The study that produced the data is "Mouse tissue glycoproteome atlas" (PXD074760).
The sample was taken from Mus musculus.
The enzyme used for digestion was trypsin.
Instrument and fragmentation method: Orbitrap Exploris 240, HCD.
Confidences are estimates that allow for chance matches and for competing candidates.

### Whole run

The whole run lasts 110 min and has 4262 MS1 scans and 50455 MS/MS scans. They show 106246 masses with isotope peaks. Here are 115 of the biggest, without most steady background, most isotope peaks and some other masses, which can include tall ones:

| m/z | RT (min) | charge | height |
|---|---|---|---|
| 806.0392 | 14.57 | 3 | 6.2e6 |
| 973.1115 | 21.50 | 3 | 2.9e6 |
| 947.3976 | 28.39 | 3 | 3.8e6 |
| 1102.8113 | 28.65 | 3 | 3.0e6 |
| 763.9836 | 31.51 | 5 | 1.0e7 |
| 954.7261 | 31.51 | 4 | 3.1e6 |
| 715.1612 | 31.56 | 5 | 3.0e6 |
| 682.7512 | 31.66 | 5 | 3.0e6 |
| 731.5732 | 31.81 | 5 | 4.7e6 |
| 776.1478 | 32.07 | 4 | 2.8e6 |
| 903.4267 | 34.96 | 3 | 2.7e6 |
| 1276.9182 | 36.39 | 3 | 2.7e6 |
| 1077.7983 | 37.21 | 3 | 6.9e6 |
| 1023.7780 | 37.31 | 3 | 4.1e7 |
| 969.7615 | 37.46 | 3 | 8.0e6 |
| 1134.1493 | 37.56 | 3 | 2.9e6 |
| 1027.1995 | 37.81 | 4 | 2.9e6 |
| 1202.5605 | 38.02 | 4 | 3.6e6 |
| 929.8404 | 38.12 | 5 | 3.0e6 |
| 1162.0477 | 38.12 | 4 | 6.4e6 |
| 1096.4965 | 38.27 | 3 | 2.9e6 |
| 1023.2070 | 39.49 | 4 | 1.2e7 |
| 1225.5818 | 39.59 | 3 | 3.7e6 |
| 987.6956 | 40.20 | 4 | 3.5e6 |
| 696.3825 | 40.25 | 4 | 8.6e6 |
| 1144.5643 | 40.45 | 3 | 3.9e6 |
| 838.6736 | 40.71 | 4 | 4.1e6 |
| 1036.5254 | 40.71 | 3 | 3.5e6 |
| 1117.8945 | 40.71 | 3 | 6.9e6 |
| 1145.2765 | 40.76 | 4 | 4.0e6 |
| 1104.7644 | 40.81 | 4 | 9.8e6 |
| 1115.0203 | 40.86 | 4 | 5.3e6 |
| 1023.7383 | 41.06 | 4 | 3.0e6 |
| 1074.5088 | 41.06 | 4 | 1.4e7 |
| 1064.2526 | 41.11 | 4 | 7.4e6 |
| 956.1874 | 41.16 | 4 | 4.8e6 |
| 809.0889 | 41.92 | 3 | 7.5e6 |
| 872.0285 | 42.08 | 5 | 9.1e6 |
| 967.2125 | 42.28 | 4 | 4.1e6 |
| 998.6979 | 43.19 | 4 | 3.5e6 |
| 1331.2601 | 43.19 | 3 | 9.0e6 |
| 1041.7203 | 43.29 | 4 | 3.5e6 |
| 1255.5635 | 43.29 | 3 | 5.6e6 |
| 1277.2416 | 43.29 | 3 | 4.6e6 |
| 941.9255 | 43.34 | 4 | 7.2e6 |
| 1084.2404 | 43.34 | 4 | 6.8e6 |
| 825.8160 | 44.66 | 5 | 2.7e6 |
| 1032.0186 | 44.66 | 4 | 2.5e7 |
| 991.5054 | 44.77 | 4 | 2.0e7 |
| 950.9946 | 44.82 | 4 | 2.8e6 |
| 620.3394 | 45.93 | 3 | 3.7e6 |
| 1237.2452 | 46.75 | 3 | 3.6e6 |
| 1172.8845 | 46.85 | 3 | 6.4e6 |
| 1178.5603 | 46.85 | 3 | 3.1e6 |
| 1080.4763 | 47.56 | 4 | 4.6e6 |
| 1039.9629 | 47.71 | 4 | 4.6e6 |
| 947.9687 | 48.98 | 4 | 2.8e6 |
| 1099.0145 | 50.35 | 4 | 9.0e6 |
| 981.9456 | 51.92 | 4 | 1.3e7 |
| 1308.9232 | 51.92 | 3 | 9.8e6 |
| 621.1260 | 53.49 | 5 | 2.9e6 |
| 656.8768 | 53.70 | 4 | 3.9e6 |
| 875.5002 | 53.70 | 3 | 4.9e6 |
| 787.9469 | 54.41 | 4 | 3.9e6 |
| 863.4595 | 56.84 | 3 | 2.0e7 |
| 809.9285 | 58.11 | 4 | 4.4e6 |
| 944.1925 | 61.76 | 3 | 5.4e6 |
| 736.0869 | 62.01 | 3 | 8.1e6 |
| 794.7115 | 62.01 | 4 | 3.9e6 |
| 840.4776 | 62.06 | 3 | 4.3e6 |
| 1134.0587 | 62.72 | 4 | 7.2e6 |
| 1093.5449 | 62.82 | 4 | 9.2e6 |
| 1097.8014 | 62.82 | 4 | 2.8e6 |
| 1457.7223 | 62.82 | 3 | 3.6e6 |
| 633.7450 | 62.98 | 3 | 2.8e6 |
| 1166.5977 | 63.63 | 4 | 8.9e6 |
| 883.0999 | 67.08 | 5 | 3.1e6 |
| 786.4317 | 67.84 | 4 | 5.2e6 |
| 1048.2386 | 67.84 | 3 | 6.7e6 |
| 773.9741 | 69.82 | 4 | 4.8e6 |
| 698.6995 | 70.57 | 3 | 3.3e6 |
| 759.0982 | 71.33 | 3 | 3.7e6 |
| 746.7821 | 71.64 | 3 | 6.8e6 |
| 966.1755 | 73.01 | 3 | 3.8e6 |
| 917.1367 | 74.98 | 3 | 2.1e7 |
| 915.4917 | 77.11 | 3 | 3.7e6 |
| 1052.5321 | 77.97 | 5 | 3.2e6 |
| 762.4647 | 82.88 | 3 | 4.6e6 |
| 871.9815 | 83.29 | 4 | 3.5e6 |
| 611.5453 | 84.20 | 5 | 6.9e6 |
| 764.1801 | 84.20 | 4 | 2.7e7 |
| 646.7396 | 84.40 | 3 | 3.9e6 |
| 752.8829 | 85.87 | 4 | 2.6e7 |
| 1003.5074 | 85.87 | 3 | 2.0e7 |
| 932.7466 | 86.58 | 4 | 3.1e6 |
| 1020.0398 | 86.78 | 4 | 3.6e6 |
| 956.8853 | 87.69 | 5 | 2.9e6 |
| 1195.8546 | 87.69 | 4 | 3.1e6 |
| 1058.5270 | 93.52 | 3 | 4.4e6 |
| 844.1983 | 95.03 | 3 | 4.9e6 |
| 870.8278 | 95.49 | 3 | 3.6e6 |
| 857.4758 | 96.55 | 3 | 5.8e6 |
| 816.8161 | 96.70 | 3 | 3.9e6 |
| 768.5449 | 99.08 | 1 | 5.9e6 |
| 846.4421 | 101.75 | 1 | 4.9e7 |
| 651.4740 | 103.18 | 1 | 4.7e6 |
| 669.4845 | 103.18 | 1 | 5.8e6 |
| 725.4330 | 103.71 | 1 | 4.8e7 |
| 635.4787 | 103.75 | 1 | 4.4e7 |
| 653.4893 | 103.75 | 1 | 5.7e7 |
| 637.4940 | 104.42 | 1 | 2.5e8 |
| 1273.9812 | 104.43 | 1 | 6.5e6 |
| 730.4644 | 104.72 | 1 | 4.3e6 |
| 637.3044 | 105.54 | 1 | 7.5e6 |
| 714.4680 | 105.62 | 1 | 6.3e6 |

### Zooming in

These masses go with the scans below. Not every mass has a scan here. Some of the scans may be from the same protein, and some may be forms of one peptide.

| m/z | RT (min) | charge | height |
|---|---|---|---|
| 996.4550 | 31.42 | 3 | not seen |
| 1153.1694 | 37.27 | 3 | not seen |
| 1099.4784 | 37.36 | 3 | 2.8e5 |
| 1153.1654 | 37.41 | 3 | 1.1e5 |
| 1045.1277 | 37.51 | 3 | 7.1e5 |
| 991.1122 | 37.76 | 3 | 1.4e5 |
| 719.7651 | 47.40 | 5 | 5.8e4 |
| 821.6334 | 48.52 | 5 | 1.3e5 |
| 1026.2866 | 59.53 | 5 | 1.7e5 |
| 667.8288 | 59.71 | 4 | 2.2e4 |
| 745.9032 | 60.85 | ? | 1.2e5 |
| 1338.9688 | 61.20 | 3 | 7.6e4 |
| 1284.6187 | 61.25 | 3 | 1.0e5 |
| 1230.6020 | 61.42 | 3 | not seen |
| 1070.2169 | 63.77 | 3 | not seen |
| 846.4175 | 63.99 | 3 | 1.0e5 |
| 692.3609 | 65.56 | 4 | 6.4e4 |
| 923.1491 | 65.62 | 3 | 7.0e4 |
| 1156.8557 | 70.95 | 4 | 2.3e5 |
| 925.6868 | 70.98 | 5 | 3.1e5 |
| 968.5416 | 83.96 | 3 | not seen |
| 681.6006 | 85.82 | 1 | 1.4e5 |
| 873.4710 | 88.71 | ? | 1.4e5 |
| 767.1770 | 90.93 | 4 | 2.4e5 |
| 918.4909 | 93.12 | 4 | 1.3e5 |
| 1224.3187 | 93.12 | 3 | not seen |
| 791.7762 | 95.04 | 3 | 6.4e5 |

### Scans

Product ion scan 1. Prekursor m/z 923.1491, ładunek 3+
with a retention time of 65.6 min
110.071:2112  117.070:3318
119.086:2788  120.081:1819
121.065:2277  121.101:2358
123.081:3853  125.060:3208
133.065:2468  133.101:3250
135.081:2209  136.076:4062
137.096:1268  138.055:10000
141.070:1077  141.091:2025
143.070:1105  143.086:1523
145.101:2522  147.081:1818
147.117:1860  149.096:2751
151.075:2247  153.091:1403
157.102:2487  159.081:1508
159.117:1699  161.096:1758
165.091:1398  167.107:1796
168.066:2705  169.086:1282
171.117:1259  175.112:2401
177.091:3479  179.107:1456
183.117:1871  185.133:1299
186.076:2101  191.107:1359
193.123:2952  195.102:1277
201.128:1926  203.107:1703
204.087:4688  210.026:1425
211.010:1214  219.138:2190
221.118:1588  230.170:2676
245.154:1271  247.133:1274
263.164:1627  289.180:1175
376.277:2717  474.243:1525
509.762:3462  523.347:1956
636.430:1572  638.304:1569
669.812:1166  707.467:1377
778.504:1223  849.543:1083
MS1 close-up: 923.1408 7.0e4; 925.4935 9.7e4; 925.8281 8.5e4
Fragment annotation:
- imm. Y, 136.076
- b8^2+, 509.762
- y1, 376.277
- tag ion, 230.170
- imm. H, 110.071
- y2, 523.347
- imm. F, 120.081
- y3, 636.430
- b7^2+, 474.243
- y4, 707.467
- y5, 778.504
- y6, 849.543
Top candidate: [TMT6plex]-THSYGTAAMGC[Carbamidomethyl]VYMGTAAALFK[TMT6plex] at M+1 [highly likely]
From: NADH dehydrogenase [ubiquinone] 1 alpha subcomplex subunit 11 (Ndufa11, G5E814)

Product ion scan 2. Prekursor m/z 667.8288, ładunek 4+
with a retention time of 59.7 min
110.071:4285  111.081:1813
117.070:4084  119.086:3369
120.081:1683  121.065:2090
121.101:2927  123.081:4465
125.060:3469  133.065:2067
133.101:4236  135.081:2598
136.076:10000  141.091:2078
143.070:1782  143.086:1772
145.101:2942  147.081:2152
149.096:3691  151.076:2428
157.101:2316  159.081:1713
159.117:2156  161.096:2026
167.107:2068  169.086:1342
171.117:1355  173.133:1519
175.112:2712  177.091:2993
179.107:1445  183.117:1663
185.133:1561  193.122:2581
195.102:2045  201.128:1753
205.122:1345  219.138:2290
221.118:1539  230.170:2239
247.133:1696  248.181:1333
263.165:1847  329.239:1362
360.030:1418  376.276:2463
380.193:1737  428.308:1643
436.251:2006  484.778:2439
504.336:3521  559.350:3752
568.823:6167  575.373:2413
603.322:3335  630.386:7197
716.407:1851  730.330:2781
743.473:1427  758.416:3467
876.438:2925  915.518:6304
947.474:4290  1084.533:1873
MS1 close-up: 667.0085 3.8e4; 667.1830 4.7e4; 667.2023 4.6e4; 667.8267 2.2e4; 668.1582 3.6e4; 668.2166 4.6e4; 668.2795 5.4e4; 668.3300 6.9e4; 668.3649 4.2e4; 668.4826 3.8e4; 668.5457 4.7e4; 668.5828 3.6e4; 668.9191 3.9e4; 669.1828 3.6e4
Fragment annotation:
- imm. Y, 136.076
- b4, 630.386
- b7, 915.518
- y9, 947.474
- imm. H, 110.071
- b3, 559.350
- y6, 603.322
- y8, 876.438
- y14^2+, 730.330
- tag ion, 230.170
- y10, 1084.533
- y7, 716.407
- b2, 428.308
- b5, 743.473
- b1, 329.239
Top candidate: [TMT6plex]-VVMALGDYMGASC[Carbamidomethyl]HAC[Carbamidomethyl]IGGTNVR [almost certain]
From: Eukaryotic initiation factor 4A-I (Eif4a1, P60843)

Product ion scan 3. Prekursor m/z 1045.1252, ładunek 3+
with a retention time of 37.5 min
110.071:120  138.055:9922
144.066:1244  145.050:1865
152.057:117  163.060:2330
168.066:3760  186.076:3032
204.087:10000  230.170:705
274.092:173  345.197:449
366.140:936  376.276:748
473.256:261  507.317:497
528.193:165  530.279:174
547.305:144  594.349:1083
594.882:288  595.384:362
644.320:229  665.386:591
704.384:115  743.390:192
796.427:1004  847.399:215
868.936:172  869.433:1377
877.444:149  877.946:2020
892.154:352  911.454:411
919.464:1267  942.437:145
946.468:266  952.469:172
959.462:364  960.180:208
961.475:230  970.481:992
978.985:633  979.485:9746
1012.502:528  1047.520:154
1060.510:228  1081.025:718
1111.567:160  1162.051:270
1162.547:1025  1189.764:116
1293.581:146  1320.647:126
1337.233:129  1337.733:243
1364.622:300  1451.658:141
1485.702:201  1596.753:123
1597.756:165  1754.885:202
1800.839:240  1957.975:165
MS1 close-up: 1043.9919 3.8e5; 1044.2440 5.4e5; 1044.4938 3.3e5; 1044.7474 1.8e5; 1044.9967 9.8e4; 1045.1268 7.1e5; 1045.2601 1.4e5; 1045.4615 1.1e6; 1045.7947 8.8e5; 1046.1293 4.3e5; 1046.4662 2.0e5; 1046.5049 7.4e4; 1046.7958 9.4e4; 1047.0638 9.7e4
Fragment annotation:
- HexNAc oxonium, 204.087
- HexNAc fragment oxonium, 138.055
- Y1^2+, 979.485
- HexNAc-2H2O oxonium, 168.066
- HexNAc-H2O oxonium, 186.076
- Y0^2+, 877.946
- HexNAc fragment oxonium, 144.066
- y3, 594.349
- y5, 796.427
- HexHexNAc oxonium, 366.140
- y1, 376.276
- Y2^2+, 1081.025
- tag ion, 230.170
- y4, 665.386
- y7, 1012.502
- y2, 507.317
- b1, 345.197
- y6, 911.454
- b7, 959.462
- Y3^2+, 1162.051
- b2, 473.256
- b4, 644.320
- Y0, 1754.885
- b5, 743.390
- b3, 530.279
- Y1, 1957.975
- Hex2HexNAc oxonium, 528.193
- y8, 1111.567
- b7-NH3, 942.437
Top candidate: [TMT6plex]-DQGN[Glycan:HexNAc2Hex6]VTDMASMK[TMT6plex] [highly likely]
From: Phospholipase B-like 1 (Plbd1, Q8VCI0)

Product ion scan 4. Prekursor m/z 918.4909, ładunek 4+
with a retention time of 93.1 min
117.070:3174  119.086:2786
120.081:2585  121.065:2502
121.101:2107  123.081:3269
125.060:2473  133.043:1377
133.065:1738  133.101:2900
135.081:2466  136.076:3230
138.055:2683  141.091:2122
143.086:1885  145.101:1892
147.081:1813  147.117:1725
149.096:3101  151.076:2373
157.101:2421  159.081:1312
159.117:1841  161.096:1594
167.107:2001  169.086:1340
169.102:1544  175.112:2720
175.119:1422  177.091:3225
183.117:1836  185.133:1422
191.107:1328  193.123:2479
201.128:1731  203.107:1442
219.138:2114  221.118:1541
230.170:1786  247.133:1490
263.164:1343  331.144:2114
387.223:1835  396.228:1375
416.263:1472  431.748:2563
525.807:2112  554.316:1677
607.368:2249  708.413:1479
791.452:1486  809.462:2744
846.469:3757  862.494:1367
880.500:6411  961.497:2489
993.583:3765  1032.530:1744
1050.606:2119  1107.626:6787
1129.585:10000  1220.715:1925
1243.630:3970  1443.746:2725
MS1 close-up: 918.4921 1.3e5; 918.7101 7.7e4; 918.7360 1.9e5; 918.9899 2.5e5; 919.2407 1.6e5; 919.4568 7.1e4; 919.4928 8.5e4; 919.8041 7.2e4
Fragment annotation:
- y11, 1129.585
- b9, 1107.626
- b6, 880.500
- y12, 1243.630
- b7, 993.583
- y8, 846.469
- imm. Y, 136.076
- b5, 809.462
- y14, 1443.746
- y9, 961.497
- b3, 607.368
- b8, 1050.606
- int GIC[Carbamidomethyl], 331.144
- b10, 1220.715
- int ITTA, 387.223
- tag ion, 230.170
- y10, 1032.530
- b5-H2O, 791.452
- b4, 708.413
- y4, 416.263
- y1, 175.119
- imm. C(cam), 133.043
- int LNPA, 396.228
- b6-H2O, 862.494
Top candidate: [TMT6plex]-TYITTALGGIC[Carbamidomethyl]GIIGSAYSVSLNPADSTLEAVAR [highly likely]
From: NADH dehydrogenase [ubiquinone] 1 alpha subcomplex subunit 11 (Ndufa11, G5E814)

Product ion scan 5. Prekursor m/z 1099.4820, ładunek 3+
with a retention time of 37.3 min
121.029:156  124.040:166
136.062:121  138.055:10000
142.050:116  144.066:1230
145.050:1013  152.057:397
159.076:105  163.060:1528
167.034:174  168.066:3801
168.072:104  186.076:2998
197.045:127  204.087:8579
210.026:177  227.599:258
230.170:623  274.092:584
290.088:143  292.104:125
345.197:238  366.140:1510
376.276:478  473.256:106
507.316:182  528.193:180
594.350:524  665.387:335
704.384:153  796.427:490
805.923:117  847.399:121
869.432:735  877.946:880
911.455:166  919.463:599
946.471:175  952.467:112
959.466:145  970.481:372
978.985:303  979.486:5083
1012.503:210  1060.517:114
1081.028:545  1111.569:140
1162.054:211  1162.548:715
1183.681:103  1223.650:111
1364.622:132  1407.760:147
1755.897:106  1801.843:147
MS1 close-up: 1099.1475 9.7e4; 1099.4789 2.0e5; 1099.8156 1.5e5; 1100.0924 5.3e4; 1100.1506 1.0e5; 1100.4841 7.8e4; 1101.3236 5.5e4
Fragment annotation:
- HexNAc fragment oxonium, 138.055
- HexNAc oxonium, 204.087
- Y1^2+, 979.486
- HexNAc-2H2O oxonium, 168.066
- HexNAc-H2O oxonium, 186.076
- HexHexNAc oxonium, 366.140
- HexNAc fragment oxonium, 144.066
- Y0^2+, 877.946
- tag ion, 230.170
- Y2^2+, 1081.028
- y3, 594.350
- y5, 796.427
- y1, 376.276
- y4, 665.387
- b1, 345.197
- Y3^2+, 1162.054
- y7, 1012.503
- y2, 507.316
- Hex2HexNAc oxonium, 528.193
- y6, 911.455
- b7, 959.466
- y8, 1111.569
- b2, 473.256
- int AS, 159.076
Top candidate: [TMT6plex]-DQGNVTDMASMK[TMT6plex] plus an N-glycan near 1541 Da; its composition is open, taking the precursor as the M+1 isotope peak [highly likely]
From: Phospholipase B-like 1 (Plbd1, Q8VCI0)

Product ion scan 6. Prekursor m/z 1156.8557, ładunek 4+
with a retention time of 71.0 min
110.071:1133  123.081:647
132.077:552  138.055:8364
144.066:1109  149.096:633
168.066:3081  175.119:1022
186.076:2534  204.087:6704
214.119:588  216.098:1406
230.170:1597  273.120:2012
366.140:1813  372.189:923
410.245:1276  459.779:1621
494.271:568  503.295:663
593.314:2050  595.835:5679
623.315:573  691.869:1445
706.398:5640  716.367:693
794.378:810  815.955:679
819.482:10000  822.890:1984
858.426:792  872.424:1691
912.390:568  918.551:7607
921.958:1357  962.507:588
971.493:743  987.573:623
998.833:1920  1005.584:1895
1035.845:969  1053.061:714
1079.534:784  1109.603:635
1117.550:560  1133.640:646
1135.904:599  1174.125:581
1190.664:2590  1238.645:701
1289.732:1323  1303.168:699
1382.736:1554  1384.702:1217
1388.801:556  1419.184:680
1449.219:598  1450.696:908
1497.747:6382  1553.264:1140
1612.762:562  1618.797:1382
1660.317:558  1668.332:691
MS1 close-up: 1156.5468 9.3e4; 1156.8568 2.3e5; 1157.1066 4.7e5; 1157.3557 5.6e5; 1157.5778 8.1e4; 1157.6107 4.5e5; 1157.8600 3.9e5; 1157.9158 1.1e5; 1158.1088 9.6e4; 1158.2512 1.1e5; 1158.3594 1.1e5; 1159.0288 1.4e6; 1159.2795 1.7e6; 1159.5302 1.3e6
Fragment annotation:
- b5, 819.482
- b6, 918.551
- y10, 1497.747
- b4, 706.398
- b9, 1190.664
- b3, 593.314
- int SQG, 273.120
- y20^3+, 998.833
- b7, 1005.584
- tag ion, 230.170
- y9, 1382.736
- y9^2+, 691.869
- int SQ, 216.098
- y22^2+, 1618.797
- b10, 1289.732
- y18^2+, 1384.702
- y21-NH3^2+, 1553.264
- y1, 175.119
- int VSQG, 372.189
- y22^3+, 1079.534
- y13^2+, 1053.061
- y16^2+, 1238.645
- y17^2+, 1303.168
- y23^2+, 1668.332
- b8, 1133.640
- y14^2+, 1109.603
- b7-H2O, 987.573
- y19^2+, 1449.219
- int VN, 214.119
- y15^2+, 1174.125
- y5, 623.315
- y4, 494.271
- y7, 912.390
- b11, 1388.801
Top candidate: [TMT6plex]-YAELLVSQGVVNQPEYEEEISK[TMT6plex]YDK[TMT6plex]IC[Carbamidomethyl]EEAFTR [almost certain]
From: 2-oxoglutarate dehydrogenase complex component E1 (Ogdh, Q60597)

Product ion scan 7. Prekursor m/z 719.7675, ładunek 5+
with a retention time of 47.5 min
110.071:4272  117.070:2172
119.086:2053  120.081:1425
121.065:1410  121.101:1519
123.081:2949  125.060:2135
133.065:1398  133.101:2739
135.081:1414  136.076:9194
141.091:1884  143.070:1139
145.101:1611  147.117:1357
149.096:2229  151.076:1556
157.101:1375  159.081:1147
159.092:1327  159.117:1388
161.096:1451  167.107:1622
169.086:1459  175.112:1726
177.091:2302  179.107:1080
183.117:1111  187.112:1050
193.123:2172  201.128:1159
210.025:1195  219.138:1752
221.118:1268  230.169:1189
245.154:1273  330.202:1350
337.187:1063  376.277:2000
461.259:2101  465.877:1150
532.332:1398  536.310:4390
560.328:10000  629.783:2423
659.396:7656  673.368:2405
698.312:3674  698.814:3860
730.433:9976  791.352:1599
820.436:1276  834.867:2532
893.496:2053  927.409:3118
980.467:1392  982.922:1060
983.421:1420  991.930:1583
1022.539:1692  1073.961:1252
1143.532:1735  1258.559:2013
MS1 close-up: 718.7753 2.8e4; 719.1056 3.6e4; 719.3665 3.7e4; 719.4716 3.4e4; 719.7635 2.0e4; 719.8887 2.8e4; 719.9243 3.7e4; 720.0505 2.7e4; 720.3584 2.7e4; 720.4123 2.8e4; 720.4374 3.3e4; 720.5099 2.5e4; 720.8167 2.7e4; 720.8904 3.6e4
Fragment annotation:
- imm. Y, 136.076
- y2, 536.310
- imm. H, 110.071
- y8^2+ isotope, 698.814
- y8^2+, 698.312
- y12^2+, 927.409
- y10^2+, 834.867
- y7^2+, 629.783
- y3, 673.368
- y7, 1258.559
- y1, 376.277
- y6, 1143.532
- y9^2+, 791.352
- y13^2+, 991.930
- imm. F, 120.081
- y13-NH3^2+, 983.421
- y5, 980.467
- imm. W, 159.092
- y4, 820.436
- tag ion, 230.169
- y8^3+, 465.877
- y3^2+, 337.187
- y13-H2O^2+, 982.922
Top candidate: [TMT6plex]-TGFGK[TMT6plex]GSSVVAYEGQSWHDYC[Carbamidomethyl]FHC[Carbamidomethyl]K[TMT6plex] [almost certain]
From: Four and a half LIM domains protein 1 (Fhl1, P97447)

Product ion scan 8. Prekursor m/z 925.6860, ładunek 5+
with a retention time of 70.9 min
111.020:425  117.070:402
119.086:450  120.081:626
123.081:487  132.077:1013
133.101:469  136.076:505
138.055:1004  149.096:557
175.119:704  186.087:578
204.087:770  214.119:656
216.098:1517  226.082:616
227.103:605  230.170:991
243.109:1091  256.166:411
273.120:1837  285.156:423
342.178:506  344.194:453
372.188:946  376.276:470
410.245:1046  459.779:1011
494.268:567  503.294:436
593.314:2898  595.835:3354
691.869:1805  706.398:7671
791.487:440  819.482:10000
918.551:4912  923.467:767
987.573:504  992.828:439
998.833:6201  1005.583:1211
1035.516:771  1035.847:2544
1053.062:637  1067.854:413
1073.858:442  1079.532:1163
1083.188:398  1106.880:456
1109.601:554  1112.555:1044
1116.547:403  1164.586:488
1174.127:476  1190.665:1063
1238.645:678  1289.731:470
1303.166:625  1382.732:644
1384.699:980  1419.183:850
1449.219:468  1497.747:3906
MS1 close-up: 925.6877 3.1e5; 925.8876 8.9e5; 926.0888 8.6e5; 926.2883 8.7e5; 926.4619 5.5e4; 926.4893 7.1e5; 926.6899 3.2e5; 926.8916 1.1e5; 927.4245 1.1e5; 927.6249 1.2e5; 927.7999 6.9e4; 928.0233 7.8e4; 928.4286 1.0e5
Same neutral mass as scan 6, at another charge and at about the same time. Recurring here: that scan's y14^2+, y15^2+, y16^2+, y17^2+, y18^2+, y19^2+, y20^3+ and y22^3+.
Fragment annotation:
- b5, 819.482
- b4, 706.398
- y20^3+, 998.833
- b6, 918.551
- y10, 1497.747
- b3, 593.314
- int SQG, 273.120
- y9^2+, 691.869
- int SQ, 216.098
- b7, 1005.583
- y22^3+, 1079.532
- int NQ, 243.109
- b9, 1190.665
- y23^3+, 1112.555
- tag ion, 230.170
- y18^2+, 1384.699
- int VSQG, 372.188
- y18^3+, 923.467
- y1, 175.119
- y16^2+, 1238.645
- int VN, 214.119
- y9, 1382.732
- y13^2+, 1053.062
- imm. F, 120.081
- y17^2+, 1303.166
- int PE, 227.103
- int QG, 186.087
- y4, 494.268
- y14^2+, 1109.601
- int VNQ, 342.178
- imm. Y, 136.076
- b7-H2O, 987.573
- y25^3+, 1164.586
- y15^2+, 1174.127
- b10, 1289.731
- y19^2+, 1449.219
- a5, 791.487
- int QGV, 285.156
- int GVV, 256.166
Top candidate: [TMT6plex]-YAELLVSQGVVNQPEYEEEISK[TMT6plex]YDK[TMT6plex]IC[Carbamidomethyl]EEAFTR [almost certain]
From: 2-oxoglutarate dehydrogenase complex component E1 (Ogdh, Q60597)

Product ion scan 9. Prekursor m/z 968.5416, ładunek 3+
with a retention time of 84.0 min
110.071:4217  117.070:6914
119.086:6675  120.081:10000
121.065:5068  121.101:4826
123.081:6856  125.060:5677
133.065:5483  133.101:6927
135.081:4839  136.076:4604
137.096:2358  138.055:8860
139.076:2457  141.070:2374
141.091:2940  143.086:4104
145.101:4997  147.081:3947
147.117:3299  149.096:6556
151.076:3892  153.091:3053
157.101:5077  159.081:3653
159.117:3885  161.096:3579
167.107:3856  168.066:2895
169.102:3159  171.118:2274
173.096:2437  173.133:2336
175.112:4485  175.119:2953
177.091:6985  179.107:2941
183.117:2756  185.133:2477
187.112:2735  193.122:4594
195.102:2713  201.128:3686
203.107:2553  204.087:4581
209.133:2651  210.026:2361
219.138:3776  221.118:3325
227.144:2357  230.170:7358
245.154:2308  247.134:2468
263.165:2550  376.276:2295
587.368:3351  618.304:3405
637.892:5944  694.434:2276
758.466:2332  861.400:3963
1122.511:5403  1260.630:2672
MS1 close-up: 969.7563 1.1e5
Fragment annotation:
- imm. F, 120.081
- tag ion, 230.170
- b8^2+, 637.892
- imm. Y, 136.076
- b7^2+, 587.368
- y1, 175.119
- y10, 1260.630
- b10^2+, 758.466
- b9^2+, 694.434
Top candidate: [TMT6plex]-AVK[TMT6plex]ESTVTLQQAEYEFLSFVR [highly likely]
From: Oligoribonuclease, mitochondrial (Rexo2, Q9D8S4)

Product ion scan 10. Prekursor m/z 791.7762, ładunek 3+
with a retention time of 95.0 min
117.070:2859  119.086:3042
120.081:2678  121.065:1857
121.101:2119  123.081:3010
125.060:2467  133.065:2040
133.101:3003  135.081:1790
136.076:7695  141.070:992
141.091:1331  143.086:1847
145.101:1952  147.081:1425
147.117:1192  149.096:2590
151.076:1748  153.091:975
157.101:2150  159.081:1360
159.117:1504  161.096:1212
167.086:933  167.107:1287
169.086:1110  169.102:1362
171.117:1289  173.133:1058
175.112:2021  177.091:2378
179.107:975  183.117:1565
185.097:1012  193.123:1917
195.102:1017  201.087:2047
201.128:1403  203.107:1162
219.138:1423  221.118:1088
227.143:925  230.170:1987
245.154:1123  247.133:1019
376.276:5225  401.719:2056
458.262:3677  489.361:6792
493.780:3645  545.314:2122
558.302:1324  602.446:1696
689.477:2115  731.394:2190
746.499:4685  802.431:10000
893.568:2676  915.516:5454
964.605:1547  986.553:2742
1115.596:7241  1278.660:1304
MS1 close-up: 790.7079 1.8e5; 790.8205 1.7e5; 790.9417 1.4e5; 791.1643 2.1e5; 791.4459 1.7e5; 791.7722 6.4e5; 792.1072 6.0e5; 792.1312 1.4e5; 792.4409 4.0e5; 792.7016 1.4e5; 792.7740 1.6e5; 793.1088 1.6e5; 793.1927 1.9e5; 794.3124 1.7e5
Fragment annotation:
- b5, 802.431
- imm. Y, 136.076
- b8, 1115.596
- y2, 489.361
- b6, 915.516
- y1, 376.276
- y5, 746.499
- b7, 986.553
- imm. F, 120.081
- y6, 893.568
- b4, 731.394
- b3, 545.314
- y4, 689.477
- int AE, 201.087
- tag ion, 230.170
- y3, 602.446
- y7, 964.605
- b9, 1278.660
Top candidate: [TMT6plex]-TVDWALAEYMAFGSLLK[TMT6plex] [almost certain]
From: 2-oxoglutarate dehydrogenase complex component E1 (Ogdh, Q60597)

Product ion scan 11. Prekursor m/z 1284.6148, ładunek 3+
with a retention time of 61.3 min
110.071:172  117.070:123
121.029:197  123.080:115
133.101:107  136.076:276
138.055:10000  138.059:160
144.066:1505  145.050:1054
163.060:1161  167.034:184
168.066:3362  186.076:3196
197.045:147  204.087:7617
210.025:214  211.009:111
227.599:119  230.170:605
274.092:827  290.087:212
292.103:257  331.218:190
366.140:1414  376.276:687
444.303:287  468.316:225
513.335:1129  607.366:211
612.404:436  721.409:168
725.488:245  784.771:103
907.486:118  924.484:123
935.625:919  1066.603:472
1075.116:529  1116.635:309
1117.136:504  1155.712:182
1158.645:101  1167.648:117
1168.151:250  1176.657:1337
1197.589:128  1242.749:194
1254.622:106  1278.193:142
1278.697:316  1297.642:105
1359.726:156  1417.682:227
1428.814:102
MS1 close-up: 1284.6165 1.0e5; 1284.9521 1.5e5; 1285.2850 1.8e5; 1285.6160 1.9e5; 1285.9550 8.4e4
Fragment annotation:
- HexNAc fragment oxonium, 138.055
- HexNAc oxonium, 204.087
- HexNAc-2H2O oxonium, 168.066
- HexNAc-H2O oxonium, 186.076
- HexNAc fragment oxonium, 144.066
- HexHexNAc oxonium, 366.140
- Y1^2+, 1176.657
- y2, 513.335
- y6, 935.625
- y1, 376.276
- tag ion, 230.170
- Y0^2+, 1075.116
- y3, 612.404
- Y2^2+ isotope, 1278.697
- b2, 444.303
- imm. Y, 136.076
- y4, 725.488
- y6^2+, 468.316
- b3, 607.366
- y9, 1242.749
- b1, 331.218
- y8, 1155.712
- imm. H, 110.071
- b4, 721.409
- Y2^2+, 1278.193
- b8-NH3, 1197.589
- b5, 907.486
- Y1^3+, 784.771
- y10, 1428.814
Top candidate: [TMT6plex]-TIYNWSGYPLLVHK[TMT6plex] plus an N-glycan near 1703 Da; its composition is open [highly likely]
From: Phospholipase B-like 1 (Plbd1, Q8VCI0)

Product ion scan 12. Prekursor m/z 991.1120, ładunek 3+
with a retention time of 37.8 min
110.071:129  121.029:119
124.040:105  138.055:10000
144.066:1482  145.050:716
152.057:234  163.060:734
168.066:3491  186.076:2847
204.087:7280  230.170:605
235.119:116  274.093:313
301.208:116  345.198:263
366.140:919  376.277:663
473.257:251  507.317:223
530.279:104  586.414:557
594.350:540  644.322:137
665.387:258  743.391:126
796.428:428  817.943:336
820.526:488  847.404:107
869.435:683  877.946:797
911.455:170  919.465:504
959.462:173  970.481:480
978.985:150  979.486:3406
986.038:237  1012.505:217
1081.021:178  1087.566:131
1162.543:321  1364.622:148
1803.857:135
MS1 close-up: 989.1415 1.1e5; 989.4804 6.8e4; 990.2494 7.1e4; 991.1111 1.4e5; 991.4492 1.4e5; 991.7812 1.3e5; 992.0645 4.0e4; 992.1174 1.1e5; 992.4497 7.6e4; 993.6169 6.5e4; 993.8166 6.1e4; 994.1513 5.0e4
Fragment annotation:
- HexNAc fragment oxonium, 138.055
- HexNAc oxonium, 204.087
- HexNAc-2H2O oxonium, 168.066
- Y1^2+, 979.486
- HexNAc-H2O oxonium, 186.076
- HexNAc fragment oxonium, 144.066
- HexHexNAc oxonium, 366.140
- Y0^2+, 877.946
- y1, 376.277
- tag ion, 230.170
- y3, 594.350
- y5, 796.428
- b1, 345.198
- y4, 665.387
- b2, 473.257
- y2, 507.317
- y7, 1012.505
- Y2^2+, 1081.021
- b7, 959.462
- y6, 911.455
- b4, 644.322
- b5, 743.391
- b3, 530.279
Top candidate: [TMT6plex]-DQGN[Glycan:HexNAc2Hex5]VTDMASMK[TMT6plex] [highly likely]
From: Phospholipase B-like 1 (Plbd1, Q8VCI0)

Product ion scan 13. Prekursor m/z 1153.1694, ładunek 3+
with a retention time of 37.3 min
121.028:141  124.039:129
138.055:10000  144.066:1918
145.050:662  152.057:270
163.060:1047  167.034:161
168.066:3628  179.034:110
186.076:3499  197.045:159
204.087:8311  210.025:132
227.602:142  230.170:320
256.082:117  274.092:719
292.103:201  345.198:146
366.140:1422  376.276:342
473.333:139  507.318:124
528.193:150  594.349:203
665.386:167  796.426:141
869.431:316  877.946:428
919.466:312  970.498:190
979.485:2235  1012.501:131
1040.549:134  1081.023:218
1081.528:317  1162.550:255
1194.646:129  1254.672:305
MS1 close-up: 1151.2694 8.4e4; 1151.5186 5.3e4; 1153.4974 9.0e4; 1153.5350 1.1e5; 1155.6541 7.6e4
Fragment annotation:
- HexNAc fragment oxonium, 138.055
- HexNAc oxonium, 204.087
- HexNAc-2H2O oxonium, 168.066
- HexNAc-H2O oxonium, 186.076
- Y1^2+, 979.485
- HexNAc fragment oxonium, 144.066
- HexHexNAc oxonium, 366.140
- Y0^2+, 877.946
- y1, 376.276
- tag ion, 230.170
- Y2^2+ isotope, 1081.528
- Y2^2+, 1081.023
- y3, 594.349
- y4, 665.386
- Hex2HexNAc oxonium, 528.193
- b1, 345.198
- y5, 796.426
- y7, 1012.501
- y2, 507.318
Top candidate: [TMT6plex]-DQGNVTDMASMK[TMT6plex] plus an N-glycan near 1703 Da; its composition is open [highly likely]
From: Phospholipase B-like 1 (Plbd1, Q8VCI0)

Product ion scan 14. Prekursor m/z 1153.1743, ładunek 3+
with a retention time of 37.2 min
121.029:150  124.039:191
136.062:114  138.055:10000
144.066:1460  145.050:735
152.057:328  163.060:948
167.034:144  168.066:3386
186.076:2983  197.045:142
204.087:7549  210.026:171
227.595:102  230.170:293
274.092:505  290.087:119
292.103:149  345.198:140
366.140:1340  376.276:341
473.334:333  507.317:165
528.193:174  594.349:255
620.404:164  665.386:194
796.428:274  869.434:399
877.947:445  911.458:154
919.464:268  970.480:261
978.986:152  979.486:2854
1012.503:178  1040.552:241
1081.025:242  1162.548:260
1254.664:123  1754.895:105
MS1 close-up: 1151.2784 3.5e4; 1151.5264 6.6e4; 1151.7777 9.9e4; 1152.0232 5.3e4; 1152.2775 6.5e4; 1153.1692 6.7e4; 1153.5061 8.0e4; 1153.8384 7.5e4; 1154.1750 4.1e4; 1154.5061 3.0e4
Fragment annotation:
- HexNAc fragment oxonium, 138.055
- HexNAc oxonium, 204.087
- HexNAc-2H2O oxonium, 168.066
- HexNAc-H2O oxonium, 186.076
- Y1^2+, 979.486
- HexNAc fragment oxonium, 144.066
- HexHexNAc oxonium, 366.140
- Y0^2+, 877.947
- y1, 376.276
- tag ion, 230.170
- y5, 796.428
- y3, 594.349
- Y2^2+, 1081.025
- y4, 665.386
- y7, 1012.503
- Hex2HexNAc oxonium, 528.193
- y2, 507.317
- y6, 911.458
- b1, 345.198
- Y0, 1754.895
Top candidate: [TMT6plex]-DQGNVTDMASMK[TMT6plex] with an N-glycan of about 1703 Da, composition not settled [highly likely]
From: Phospholipase B-like 1 (Plbd1, Q8VCI0)

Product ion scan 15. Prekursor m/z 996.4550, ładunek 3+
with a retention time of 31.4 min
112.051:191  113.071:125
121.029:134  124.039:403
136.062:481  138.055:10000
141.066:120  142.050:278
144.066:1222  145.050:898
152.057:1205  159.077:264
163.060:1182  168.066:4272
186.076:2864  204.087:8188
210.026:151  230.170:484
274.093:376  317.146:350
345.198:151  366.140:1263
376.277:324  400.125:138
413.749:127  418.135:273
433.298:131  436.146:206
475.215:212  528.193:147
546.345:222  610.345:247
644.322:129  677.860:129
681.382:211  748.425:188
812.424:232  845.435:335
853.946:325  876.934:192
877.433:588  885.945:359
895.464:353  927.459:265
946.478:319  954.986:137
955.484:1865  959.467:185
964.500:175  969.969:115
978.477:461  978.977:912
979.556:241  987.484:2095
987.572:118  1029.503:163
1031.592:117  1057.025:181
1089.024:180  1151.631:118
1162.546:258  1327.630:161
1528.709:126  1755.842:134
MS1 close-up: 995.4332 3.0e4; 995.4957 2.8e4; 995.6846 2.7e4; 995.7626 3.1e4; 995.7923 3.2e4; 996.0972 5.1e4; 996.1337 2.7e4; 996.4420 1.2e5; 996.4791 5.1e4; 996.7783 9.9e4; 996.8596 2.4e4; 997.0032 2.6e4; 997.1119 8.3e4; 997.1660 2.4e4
Fragment annotation:
- HexNAc fragment oxonium, 138.055
- HexNAc oxonium, 204.087
- HexNAc-2H2O oxonium, 168.066
- HexNAc-H2O oxonium, 186.076
- Y1^2+, 987.484
- HexHexNAc oxonium, 366.140
- HexNAc fragment oxonium, 144.066
- tag ion, 230.170
- Y0^2+, 885.945
- y1, 376.277
- y6, 927.459
- int AS, 159.077
- y3, 610.345
- y5, 812.424
- y3-CH4SO, 546.345
- y4, 681.382
- y5-CH4SO, 748.425
- b7, 959.467
- Y2^2+, 1089.024
- y7-CH4SO, 964.500
- b1, 345.198
- Hex2HexNAc oxonium, 528.193
- b4, 644.322
- int AS-H2O, 141.066
Top candidate: [TMT6plex]-DQGNVTDMASM[Oxidation]K[TMT6plex], glycosylated (about 1216 Da of glycan, composition uncertain) [highly likely]
From: Phospholipase B-like 1 (Plbd1, Q8VCI0)

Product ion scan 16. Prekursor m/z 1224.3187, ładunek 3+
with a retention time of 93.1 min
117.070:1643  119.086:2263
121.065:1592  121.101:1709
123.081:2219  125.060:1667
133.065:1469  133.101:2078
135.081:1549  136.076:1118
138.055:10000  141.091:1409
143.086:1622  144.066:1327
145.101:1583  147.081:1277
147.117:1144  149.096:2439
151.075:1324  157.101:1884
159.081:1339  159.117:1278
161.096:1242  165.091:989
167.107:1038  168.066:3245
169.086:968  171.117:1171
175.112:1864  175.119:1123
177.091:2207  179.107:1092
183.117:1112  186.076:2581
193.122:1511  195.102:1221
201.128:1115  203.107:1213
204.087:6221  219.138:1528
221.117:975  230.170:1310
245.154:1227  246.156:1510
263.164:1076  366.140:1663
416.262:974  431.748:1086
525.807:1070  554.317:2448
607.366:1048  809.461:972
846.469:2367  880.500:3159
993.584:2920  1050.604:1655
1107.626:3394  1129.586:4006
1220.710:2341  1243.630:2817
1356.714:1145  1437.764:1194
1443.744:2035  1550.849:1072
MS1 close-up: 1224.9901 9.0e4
Same neutral mass as scan 4, in a different charge state and at about the same time. Recurring here: scan 4's b9, b10, y1, y4, y8, y11, y12 and y14.
Fragment annotation:
- y11, 1129.586
- b9, 1107.626
- b6, 880.500
- b7, 993.584
- y12, 1243.630
- y8, 846.469
- b10, 1220.710
- y14, 1443.744
- b8, 1050.604
- y2, 246.156
- tag ion, 230.170
- b12, 1437.764
- y13, 1356.714
- y1, 175.119
- imm. Y, 136.076
- b13, 1550.849
- b3, 607.366
- y4, 416.262
- b5, 809.461
Top candidate: [TMT6plex]-TYITTALGGIC[Carbamidomethyl]GIIGSAYSVSLNPADSTLEAVAR [almost certain]
From: NADH dehydrogenase [ubiquinone] 1 alpha subcomplex subunit 11 (Ndufa11, G5E814)

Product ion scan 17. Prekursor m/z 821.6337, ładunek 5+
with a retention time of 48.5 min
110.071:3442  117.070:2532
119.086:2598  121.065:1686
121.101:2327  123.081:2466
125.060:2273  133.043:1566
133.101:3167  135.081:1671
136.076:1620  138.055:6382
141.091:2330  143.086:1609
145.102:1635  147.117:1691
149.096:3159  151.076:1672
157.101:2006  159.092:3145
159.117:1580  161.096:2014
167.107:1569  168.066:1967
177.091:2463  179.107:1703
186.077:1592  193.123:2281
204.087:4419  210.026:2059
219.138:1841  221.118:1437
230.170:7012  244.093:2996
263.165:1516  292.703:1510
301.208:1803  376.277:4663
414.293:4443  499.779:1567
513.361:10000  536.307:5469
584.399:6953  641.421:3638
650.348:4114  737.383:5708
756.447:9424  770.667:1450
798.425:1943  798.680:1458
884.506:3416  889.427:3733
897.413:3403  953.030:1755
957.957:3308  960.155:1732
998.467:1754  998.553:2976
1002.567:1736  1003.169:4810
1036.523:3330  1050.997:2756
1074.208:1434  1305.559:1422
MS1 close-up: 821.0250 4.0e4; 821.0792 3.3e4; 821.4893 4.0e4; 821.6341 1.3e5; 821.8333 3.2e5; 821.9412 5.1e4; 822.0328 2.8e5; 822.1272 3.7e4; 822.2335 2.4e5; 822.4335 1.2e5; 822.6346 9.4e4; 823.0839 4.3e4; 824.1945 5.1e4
Fragment annotation:
- b3, 513.361
- b6, 756.447
- tag ion, 230.170
- b4, 584.399
- y4, 737.383
- y2, 536.307
- y18^3+, 1003.169
- y1, 376.277
- b2, 414.293
- y3, 650.348
- y10^2+, 889.427
- b5, 641.421
- imm. H, 110.071
- b7, 884.506
- y5, 897.413
- y11^2+, 957.957
- imm. W, 159.092
- int DQ, 244.093
- b8, 998.553
- y12^2+, 1050.997
- b1, 301.208
- b14^2+, 953.030
- y6, 998.467
- b15^2+, 1002.567
- y17^3+, 960.155
- imm. Y, 136.076
- imm. C(cam), 133.043
- y20^3+, 1074.208
- y8, 1305.559
Top candidate: [TMT6plex]-AIVAGDQNVEYK[TMT6plex]GTVWHK[TMT6plex]DC[Carbamidomethyl]FTC[Carbamidomethyl]SNC[Carbamidomethyl]K[TMT6plex] [almost certain]
From: Four and a half LIM domains protein 1 (Fhl1, P97447)

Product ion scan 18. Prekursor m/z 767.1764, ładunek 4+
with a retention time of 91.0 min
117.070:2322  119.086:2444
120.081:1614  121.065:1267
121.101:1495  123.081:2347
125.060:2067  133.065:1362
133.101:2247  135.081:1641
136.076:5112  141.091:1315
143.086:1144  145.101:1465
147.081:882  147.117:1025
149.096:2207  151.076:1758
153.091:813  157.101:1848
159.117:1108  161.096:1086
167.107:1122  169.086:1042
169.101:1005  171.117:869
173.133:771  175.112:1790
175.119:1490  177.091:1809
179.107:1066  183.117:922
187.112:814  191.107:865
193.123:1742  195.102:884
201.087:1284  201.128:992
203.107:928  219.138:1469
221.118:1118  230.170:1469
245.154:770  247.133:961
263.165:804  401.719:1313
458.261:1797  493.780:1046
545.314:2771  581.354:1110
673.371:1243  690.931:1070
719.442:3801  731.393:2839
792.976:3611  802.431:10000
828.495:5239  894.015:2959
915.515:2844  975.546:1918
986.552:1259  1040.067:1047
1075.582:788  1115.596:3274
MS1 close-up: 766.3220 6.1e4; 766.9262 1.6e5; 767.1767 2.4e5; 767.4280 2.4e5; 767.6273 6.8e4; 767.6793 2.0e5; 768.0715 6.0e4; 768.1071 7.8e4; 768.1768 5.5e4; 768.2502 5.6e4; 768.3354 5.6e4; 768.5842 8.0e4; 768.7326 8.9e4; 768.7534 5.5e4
Fragment annotation:
- b5, 802.431
- y13^2+, 828.495
- imm. Y, 136.076
- y11^2+, 719.442
- y12^2+, 792.976
- b8, 1115.596
- y14^2+, 894.015
- b6, 915.515
- b4, 731.393
- b3, 545.314
- y15^2+, 975.546
- imm. F, 120.081
- y1, 175.119
- tag ion, 230.170
- int AE, 201.087
- b7, 986.552
- y5, 581.354
- y10^2+, 690.931
- y16^2+, 1040.067
- y17^2+, 1075.582
Top candidate: [TMT6plex]-TVDWALAEYMAFGSLLK[TMT6plex]EGIHVR at M+1 [almost certain]
From: 2-oxoglutarate dehydrogenase complex component E1 (Ogdh, Q60597)

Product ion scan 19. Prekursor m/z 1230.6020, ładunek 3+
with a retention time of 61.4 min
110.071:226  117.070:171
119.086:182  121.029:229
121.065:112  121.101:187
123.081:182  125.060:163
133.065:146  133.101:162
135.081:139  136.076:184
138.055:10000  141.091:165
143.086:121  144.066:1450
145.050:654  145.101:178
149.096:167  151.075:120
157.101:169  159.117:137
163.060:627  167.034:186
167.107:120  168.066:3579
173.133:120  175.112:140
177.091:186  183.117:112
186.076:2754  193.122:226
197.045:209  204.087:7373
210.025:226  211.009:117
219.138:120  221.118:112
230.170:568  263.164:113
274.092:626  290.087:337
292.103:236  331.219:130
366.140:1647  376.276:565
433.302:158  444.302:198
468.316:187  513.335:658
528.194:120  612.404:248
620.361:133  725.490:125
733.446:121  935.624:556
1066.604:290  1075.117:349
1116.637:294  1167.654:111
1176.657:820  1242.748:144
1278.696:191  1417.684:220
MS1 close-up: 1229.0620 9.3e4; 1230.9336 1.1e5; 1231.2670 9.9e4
Fragment annotation:
- HexNAc fragment oxonium, 138.055
- HexNAc oxonium, 204.087
- HexNAc-2H2O oxonium, 168.066
- HexNAc-H2O oxonium, 186.076
- HexHexNAc oxonium, 366.140
- HexNAc fragment oxonium, 144.066
- Y1^2+, 1176.657
- y2, 513.335
- tag ion, 230.170
- y1, 376.276
- y6, 935.624
- Y0^2+, 1075.117
- y3, 612.404
- imm. H, 110.071
- b2, 444.302
- y6^2+, 468.316
- imm. Y, 136.076
- y9, 1242.748
- b1, 331.219
- y4, 725.490
- Hex2HexNAc oxonium, 528.194
Top candidate: [TMT6plex]-TIYNWSGYPLLVHK[TMT6plex] plus an N-glycan near 1541 Da; its composition is open [highly likely]
From: Phospholipase B-like 1 (Plbd1, Q8VCI0)

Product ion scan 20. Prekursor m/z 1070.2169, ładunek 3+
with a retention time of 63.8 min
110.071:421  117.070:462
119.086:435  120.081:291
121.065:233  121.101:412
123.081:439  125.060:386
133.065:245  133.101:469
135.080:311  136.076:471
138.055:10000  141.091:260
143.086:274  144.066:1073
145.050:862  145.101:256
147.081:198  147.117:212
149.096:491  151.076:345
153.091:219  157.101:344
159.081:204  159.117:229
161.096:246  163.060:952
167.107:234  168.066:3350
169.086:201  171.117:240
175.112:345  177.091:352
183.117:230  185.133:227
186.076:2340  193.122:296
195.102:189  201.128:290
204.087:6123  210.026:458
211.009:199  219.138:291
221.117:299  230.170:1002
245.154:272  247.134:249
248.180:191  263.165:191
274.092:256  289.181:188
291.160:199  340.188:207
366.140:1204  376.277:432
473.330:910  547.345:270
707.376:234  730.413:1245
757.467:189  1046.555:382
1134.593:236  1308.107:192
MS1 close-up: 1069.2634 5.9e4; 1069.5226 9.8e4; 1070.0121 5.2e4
Fragment annotation:
- tag ion, 230.170
- imm. Y, 136.076
- y1, 376.277
- imm. F, 120.081
Top candidate: [TMT6plex]-FTAVEDQYYC[Carbamidomethyl]VDC[Carbamidomethyl]YK[TMT6plex]NFVAK[TMT6plex] at M+1 [about even]
From: Four and a half LIM domains protein 1 (Fhl1, P97447), if the peptide is right

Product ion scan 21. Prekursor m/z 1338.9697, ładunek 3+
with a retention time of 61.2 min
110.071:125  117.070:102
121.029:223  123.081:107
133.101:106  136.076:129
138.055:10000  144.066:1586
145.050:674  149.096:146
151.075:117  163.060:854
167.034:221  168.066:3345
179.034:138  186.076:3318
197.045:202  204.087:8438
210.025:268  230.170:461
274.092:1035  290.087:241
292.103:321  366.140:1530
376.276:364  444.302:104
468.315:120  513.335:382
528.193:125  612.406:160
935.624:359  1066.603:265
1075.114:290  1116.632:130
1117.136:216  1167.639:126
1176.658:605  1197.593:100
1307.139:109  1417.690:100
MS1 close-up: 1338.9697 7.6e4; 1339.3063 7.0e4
Fragment annotation:
- HexNAc fragment oxonium, 138.055
- HexNAc oxonium, 204.087
- HexNAc-2H2O oxonium, 168.066
- HexNAc-H2O oxonium, 186.076
- HexNAc fragment oxonium, 144.066
- HexHexNAc oxonium, 366.140
- Y1^2+, 1176.658
- tag ion, 230.170
- y2, 513.335
- y1, 376.276
- y6, 935.624
- Y0^2+, 1075.114
- y3, 612.406
- imm. Y, 136.076
- imm. H, 110.071
- Hex2HexNAc oxonium, 528.193
- y6^2+, 468.315
- b2, 444.302
Top candidate: [TMT6plex]-TIYNWSGYPLLVHK[TMT6plex], glycosylated (about 1865 Da of glycan, composition uncertain), taking the precursor as the M+1 isotope peak [highly likely]
From: Phospholipase B-like 1 (Plbd1, Q8VCI0)

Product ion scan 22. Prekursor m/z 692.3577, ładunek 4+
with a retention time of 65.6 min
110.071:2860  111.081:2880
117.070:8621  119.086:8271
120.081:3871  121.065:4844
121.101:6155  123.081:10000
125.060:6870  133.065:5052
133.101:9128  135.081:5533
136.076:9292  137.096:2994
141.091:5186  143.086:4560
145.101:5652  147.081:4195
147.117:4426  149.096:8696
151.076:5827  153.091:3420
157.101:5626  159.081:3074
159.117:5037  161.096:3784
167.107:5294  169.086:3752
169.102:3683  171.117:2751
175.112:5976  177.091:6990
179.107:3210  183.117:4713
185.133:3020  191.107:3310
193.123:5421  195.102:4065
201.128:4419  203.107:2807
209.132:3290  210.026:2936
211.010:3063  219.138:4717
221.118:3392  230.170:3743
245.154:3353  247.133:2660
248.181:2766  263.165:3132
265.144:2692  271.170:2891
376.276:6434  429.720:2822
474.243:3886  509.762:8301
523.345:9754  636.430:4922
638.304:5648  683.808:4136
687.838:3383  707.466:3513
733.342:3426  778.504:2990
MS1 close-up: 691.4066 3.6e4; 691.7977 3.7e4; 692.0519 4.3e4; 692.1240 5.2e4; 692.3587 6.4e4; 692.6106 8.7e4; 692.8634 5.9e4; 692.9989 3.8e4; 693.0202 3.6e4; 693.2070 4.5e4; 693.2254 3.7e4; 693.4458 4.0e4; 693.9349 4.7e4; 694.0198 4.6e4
Fragment annotation:
- y2, 523.345
- imm. Y, 136.076
- b8^2+, 509.762
- y1, 376.276
- y3, 636.430
- b11^2+, 683.808
- b7^2+, 474.243
- imm. F, 120.081
- tag ion, 230.170
- y4, 707.466
- b12^2+, 733.342
- y5, 778.504
- imm. H, 110.071
- b6-H2O^2+, 429.720
Top candidate: [TMT6plex]-THSYGTAAMGC[Carbamidomethyl]VYMGTAAALFK[TMT6plex] [highly likely]
From: NADH dehydrogenase [ubiquinone] 1 alpha subcomplex subunit 11 (Ndufa11, G5E814)

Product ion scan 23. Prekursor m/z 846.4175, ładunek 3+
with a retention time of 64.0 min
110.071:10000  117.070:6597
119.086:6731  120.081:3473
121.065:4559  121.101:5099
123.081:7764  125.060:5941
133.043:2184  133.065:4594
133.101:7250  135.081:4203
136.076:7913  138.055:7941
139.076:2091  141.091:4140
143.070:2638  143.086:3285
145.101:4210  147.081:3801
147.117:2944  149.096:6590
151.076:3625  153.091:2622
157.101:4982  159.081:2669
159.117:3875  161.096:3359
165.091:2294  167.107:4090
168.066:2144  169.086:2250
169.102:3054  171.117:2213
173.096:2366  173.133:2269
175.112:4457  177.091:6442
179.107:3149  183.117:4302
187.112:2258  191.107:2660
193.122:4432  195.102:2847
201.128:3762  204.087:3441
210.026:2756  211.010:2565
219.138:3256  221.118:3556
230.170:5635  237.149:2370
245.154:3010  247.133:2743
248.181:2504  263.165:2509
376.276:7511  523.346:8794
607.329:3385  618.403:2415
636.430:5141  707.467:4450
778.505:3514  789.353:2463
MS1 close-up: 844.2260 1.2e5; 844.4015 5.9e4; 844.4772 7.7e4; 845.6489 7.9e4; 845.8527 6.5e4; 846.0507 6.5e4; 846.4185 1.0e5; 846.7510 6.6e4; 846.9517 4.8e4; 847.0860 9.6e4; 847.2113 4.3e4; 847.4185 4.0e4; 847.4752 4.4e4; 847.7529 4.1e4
Against scan 22, the neutral mass is about 229.17 Da lighter. Recurring here: scan 22's y1, y2, y3, y4 and y5.
Fragment annotation:
- imm. H, 110.071
- y2, 523.346
- imm. Y, 136.076
- y1, 376.276
- tag ion, 230.170
- y3, 636.430
- y4, 707.467
- y5, 778.505
- imm. F, 120.081
- b8, 789.353
- imm. C(cam), 133.043
Top candidate: THSYGTAAMGC[Carbamidomethyl]VYMGTAAALFK[TMT6plex] [highly likely]
From: NADH dehydrogenase [ubiquinone] 1 alpha subcomplex subunit 11 (Ndufa11, G5E814)

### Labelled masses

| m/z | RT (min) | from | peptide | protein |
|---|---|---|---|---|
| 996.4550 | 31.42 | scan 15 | [TMT6plex]-DQGNVTDMASM[Oxidation]K[TMT6plex] carrying about 1216 Da of N-glycan of unsettled composition | Plbd1 |
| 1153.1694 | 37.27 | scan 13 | [TMT6plex]-DQGNVTDMASMK[TMT6plex] carrying about 1703 Da of N-glycan of unsettled composition | Plbd1 |
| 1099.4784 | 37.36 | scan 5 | [TMT6plex]-DQGNVTDMASMK[TMT6plex] carrying about 1541 Da of N-glycan of unsettled composition, taking the precursor as the M+1 isotope peak | Plbd1 |
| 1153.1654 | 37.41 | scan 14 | [TMT6plex]-DQGNVTDMASMK[TMT6plex] with an N-glycan of about 1703 Da, composition not settled | Plbd1 |
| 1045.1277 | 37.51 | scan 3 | [TMT6plex]-DQGN[Glycan:HexNAc2Hex6]VTDMASMK[TMT6plex] | Plbd1 |
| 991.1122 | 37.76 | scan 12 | [TMT6plex]-DQGN[Glycan:HexNAc2Hex5]VTDMASMK[TMT6plex] | Plbd1 |
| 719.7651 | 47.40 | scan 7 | [TMT6plex]-TGFGK[TMT6plex]GSSVVAYEGQSWHDYC[Carbamidomethyl]FHC[Carbamidomethyl]K[TMT6plex] | Fhl1 |
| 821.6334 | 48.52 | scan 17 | [TMT6plex]-AIVAGDQNVEYK[TMT6plex]GTVWHK[TMT6plex]DC[Carbamidomethyl]FTC[Carbamidomethyl]SNC[Carbamidomethyl]K[TMT6plex] | Fhl1 |
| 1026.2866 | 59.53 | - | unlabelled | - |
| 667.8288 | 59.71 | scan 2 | [TMT6plex]-VVMALGDYMGASC[Carbamidomethyl]HAC[Carbamidomethyl]IGGTNVR | Eif4a1 |
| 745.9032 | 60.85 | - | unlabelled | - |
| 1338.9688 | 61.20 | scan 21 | [TMT6plex]-TIYNWSGYPLLVHK[TMT6plex], glycosylated (about 1865 Da of glycan, composition uncertain), taking the precursor as the M+1 isotope peak | Plbd1 |
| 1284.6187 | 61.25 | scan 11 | [TMT6plex]-TIYNWSGYPLLVHK[TMT6plex], glycosylated (about 1703 Da of glycan, composition uncertain) | Plbd1 |
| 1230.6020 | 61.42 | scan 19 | [TMT6plex]-TIYNWSGYPLLVHK[TMT6plex] carrying about 1541 Da of N-glycan of unsettled composition | Plbd1 |
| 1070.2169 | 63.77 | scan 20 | [TMT6plex]-FTAVEDQYYC[Carbamidomethyl]VDC[Carbamidomethyl]YK[TMT6plex]NFVAK[TMT6plex] at M+1 (uncertain) | Fhl1, if the peptide is right |
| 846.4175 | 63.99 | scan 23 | THSYGTAAMGC[Carbamidomethyl]VYMGTAAALFK[TMT6plex] | Ndufa11 |
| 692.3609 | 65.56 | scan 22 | [TMT6plex]-THSYGTAAMGC[Carbamidomethyl]VYMGTAAALFK[TMT6plex] | Ndufa11 |
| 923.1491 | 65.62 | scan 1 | [TMT6plex]-THSYGTAAMGC[Carbamidomethyl]VYMGTAAALFK[TMT6plex] at M+1 | Ndufa11 |
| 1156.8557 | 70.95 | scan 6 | [TMT6plex]-YAELLVSQGVVNQPEYEEEISK[TMT6plex]YDK[TMT6plex]IC[Carbamidomethyl]EEAFTR | Ogdh |
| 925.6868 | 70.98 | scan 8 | [TMT6plex]-YAELLVSQGVVNQPEYEEEISK[TMT6plex]YDK[TMT6plex]IC[Carbamidomethyl]EEAFTR | Ogdh |
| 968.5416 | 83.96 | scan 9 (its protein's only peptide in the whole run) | [TMT6plex]-AVK[TMT6plex]ESTVTLQQAEYEFLSFVR | Rexo2 (rests on one peptide) |
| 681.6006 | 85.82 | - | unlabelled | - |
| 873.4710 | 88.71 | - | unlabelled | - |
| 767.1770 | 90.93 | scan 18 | [TMT6plex]-TVDWALAEYMAFGSLLK[TMT6plex]EGIHVR at M+1 | Ogdh |
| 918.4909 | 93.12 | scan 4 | [TMT6plex]-TYITTALGGIC[Carbamidomethyl]GIIGSAYSVSLNPADSTLEAVAR | Ndufa11 |
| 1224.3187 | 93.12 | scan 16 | [TMT6plex]-TYITTALGGIC[Carbamidomethyl]GIIGSAYSVSLNPADSTLEAVAR | Ndufa11 |
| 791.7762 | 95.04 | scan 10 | [TMT6plex]-TVDWALAEYMAFGSLLK[TMT6plex] | Ogdh |

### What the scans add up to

- Scans 1, 4, 16, 22 and 23: 2 peptides of NADH dehydrogenase [ubiquinone] 1 alpha subcomplex subunit 11 (Ndufa11, G5E814). These scans cover residues 24-57 and 107-128 of its 143 residues.
- Scans 3, 5, 11, 12, 13, 14, 15, 19 and 21: 2 peptides of Phospholipase B-like 1 (Plbd1, Q8VCI0). These scans cover residues 409-422 and 441-452 of its 550 residues.
- Scans 6, 8, 10 and 18: 3 peptides of 2-oxoglutarate dehydrogenase complex component E1 (Ogdh, Q60597). These scans cover residues 540-572 and 650-672 of its 1023 residues.
- Scans 7 and 17: 2 peptides of Four and a half LIM domains protein 1 (Fhl1, P97447). These scans cover residues 107-133 and 229-253 of its 280 residues. Scan 20 may belong here too.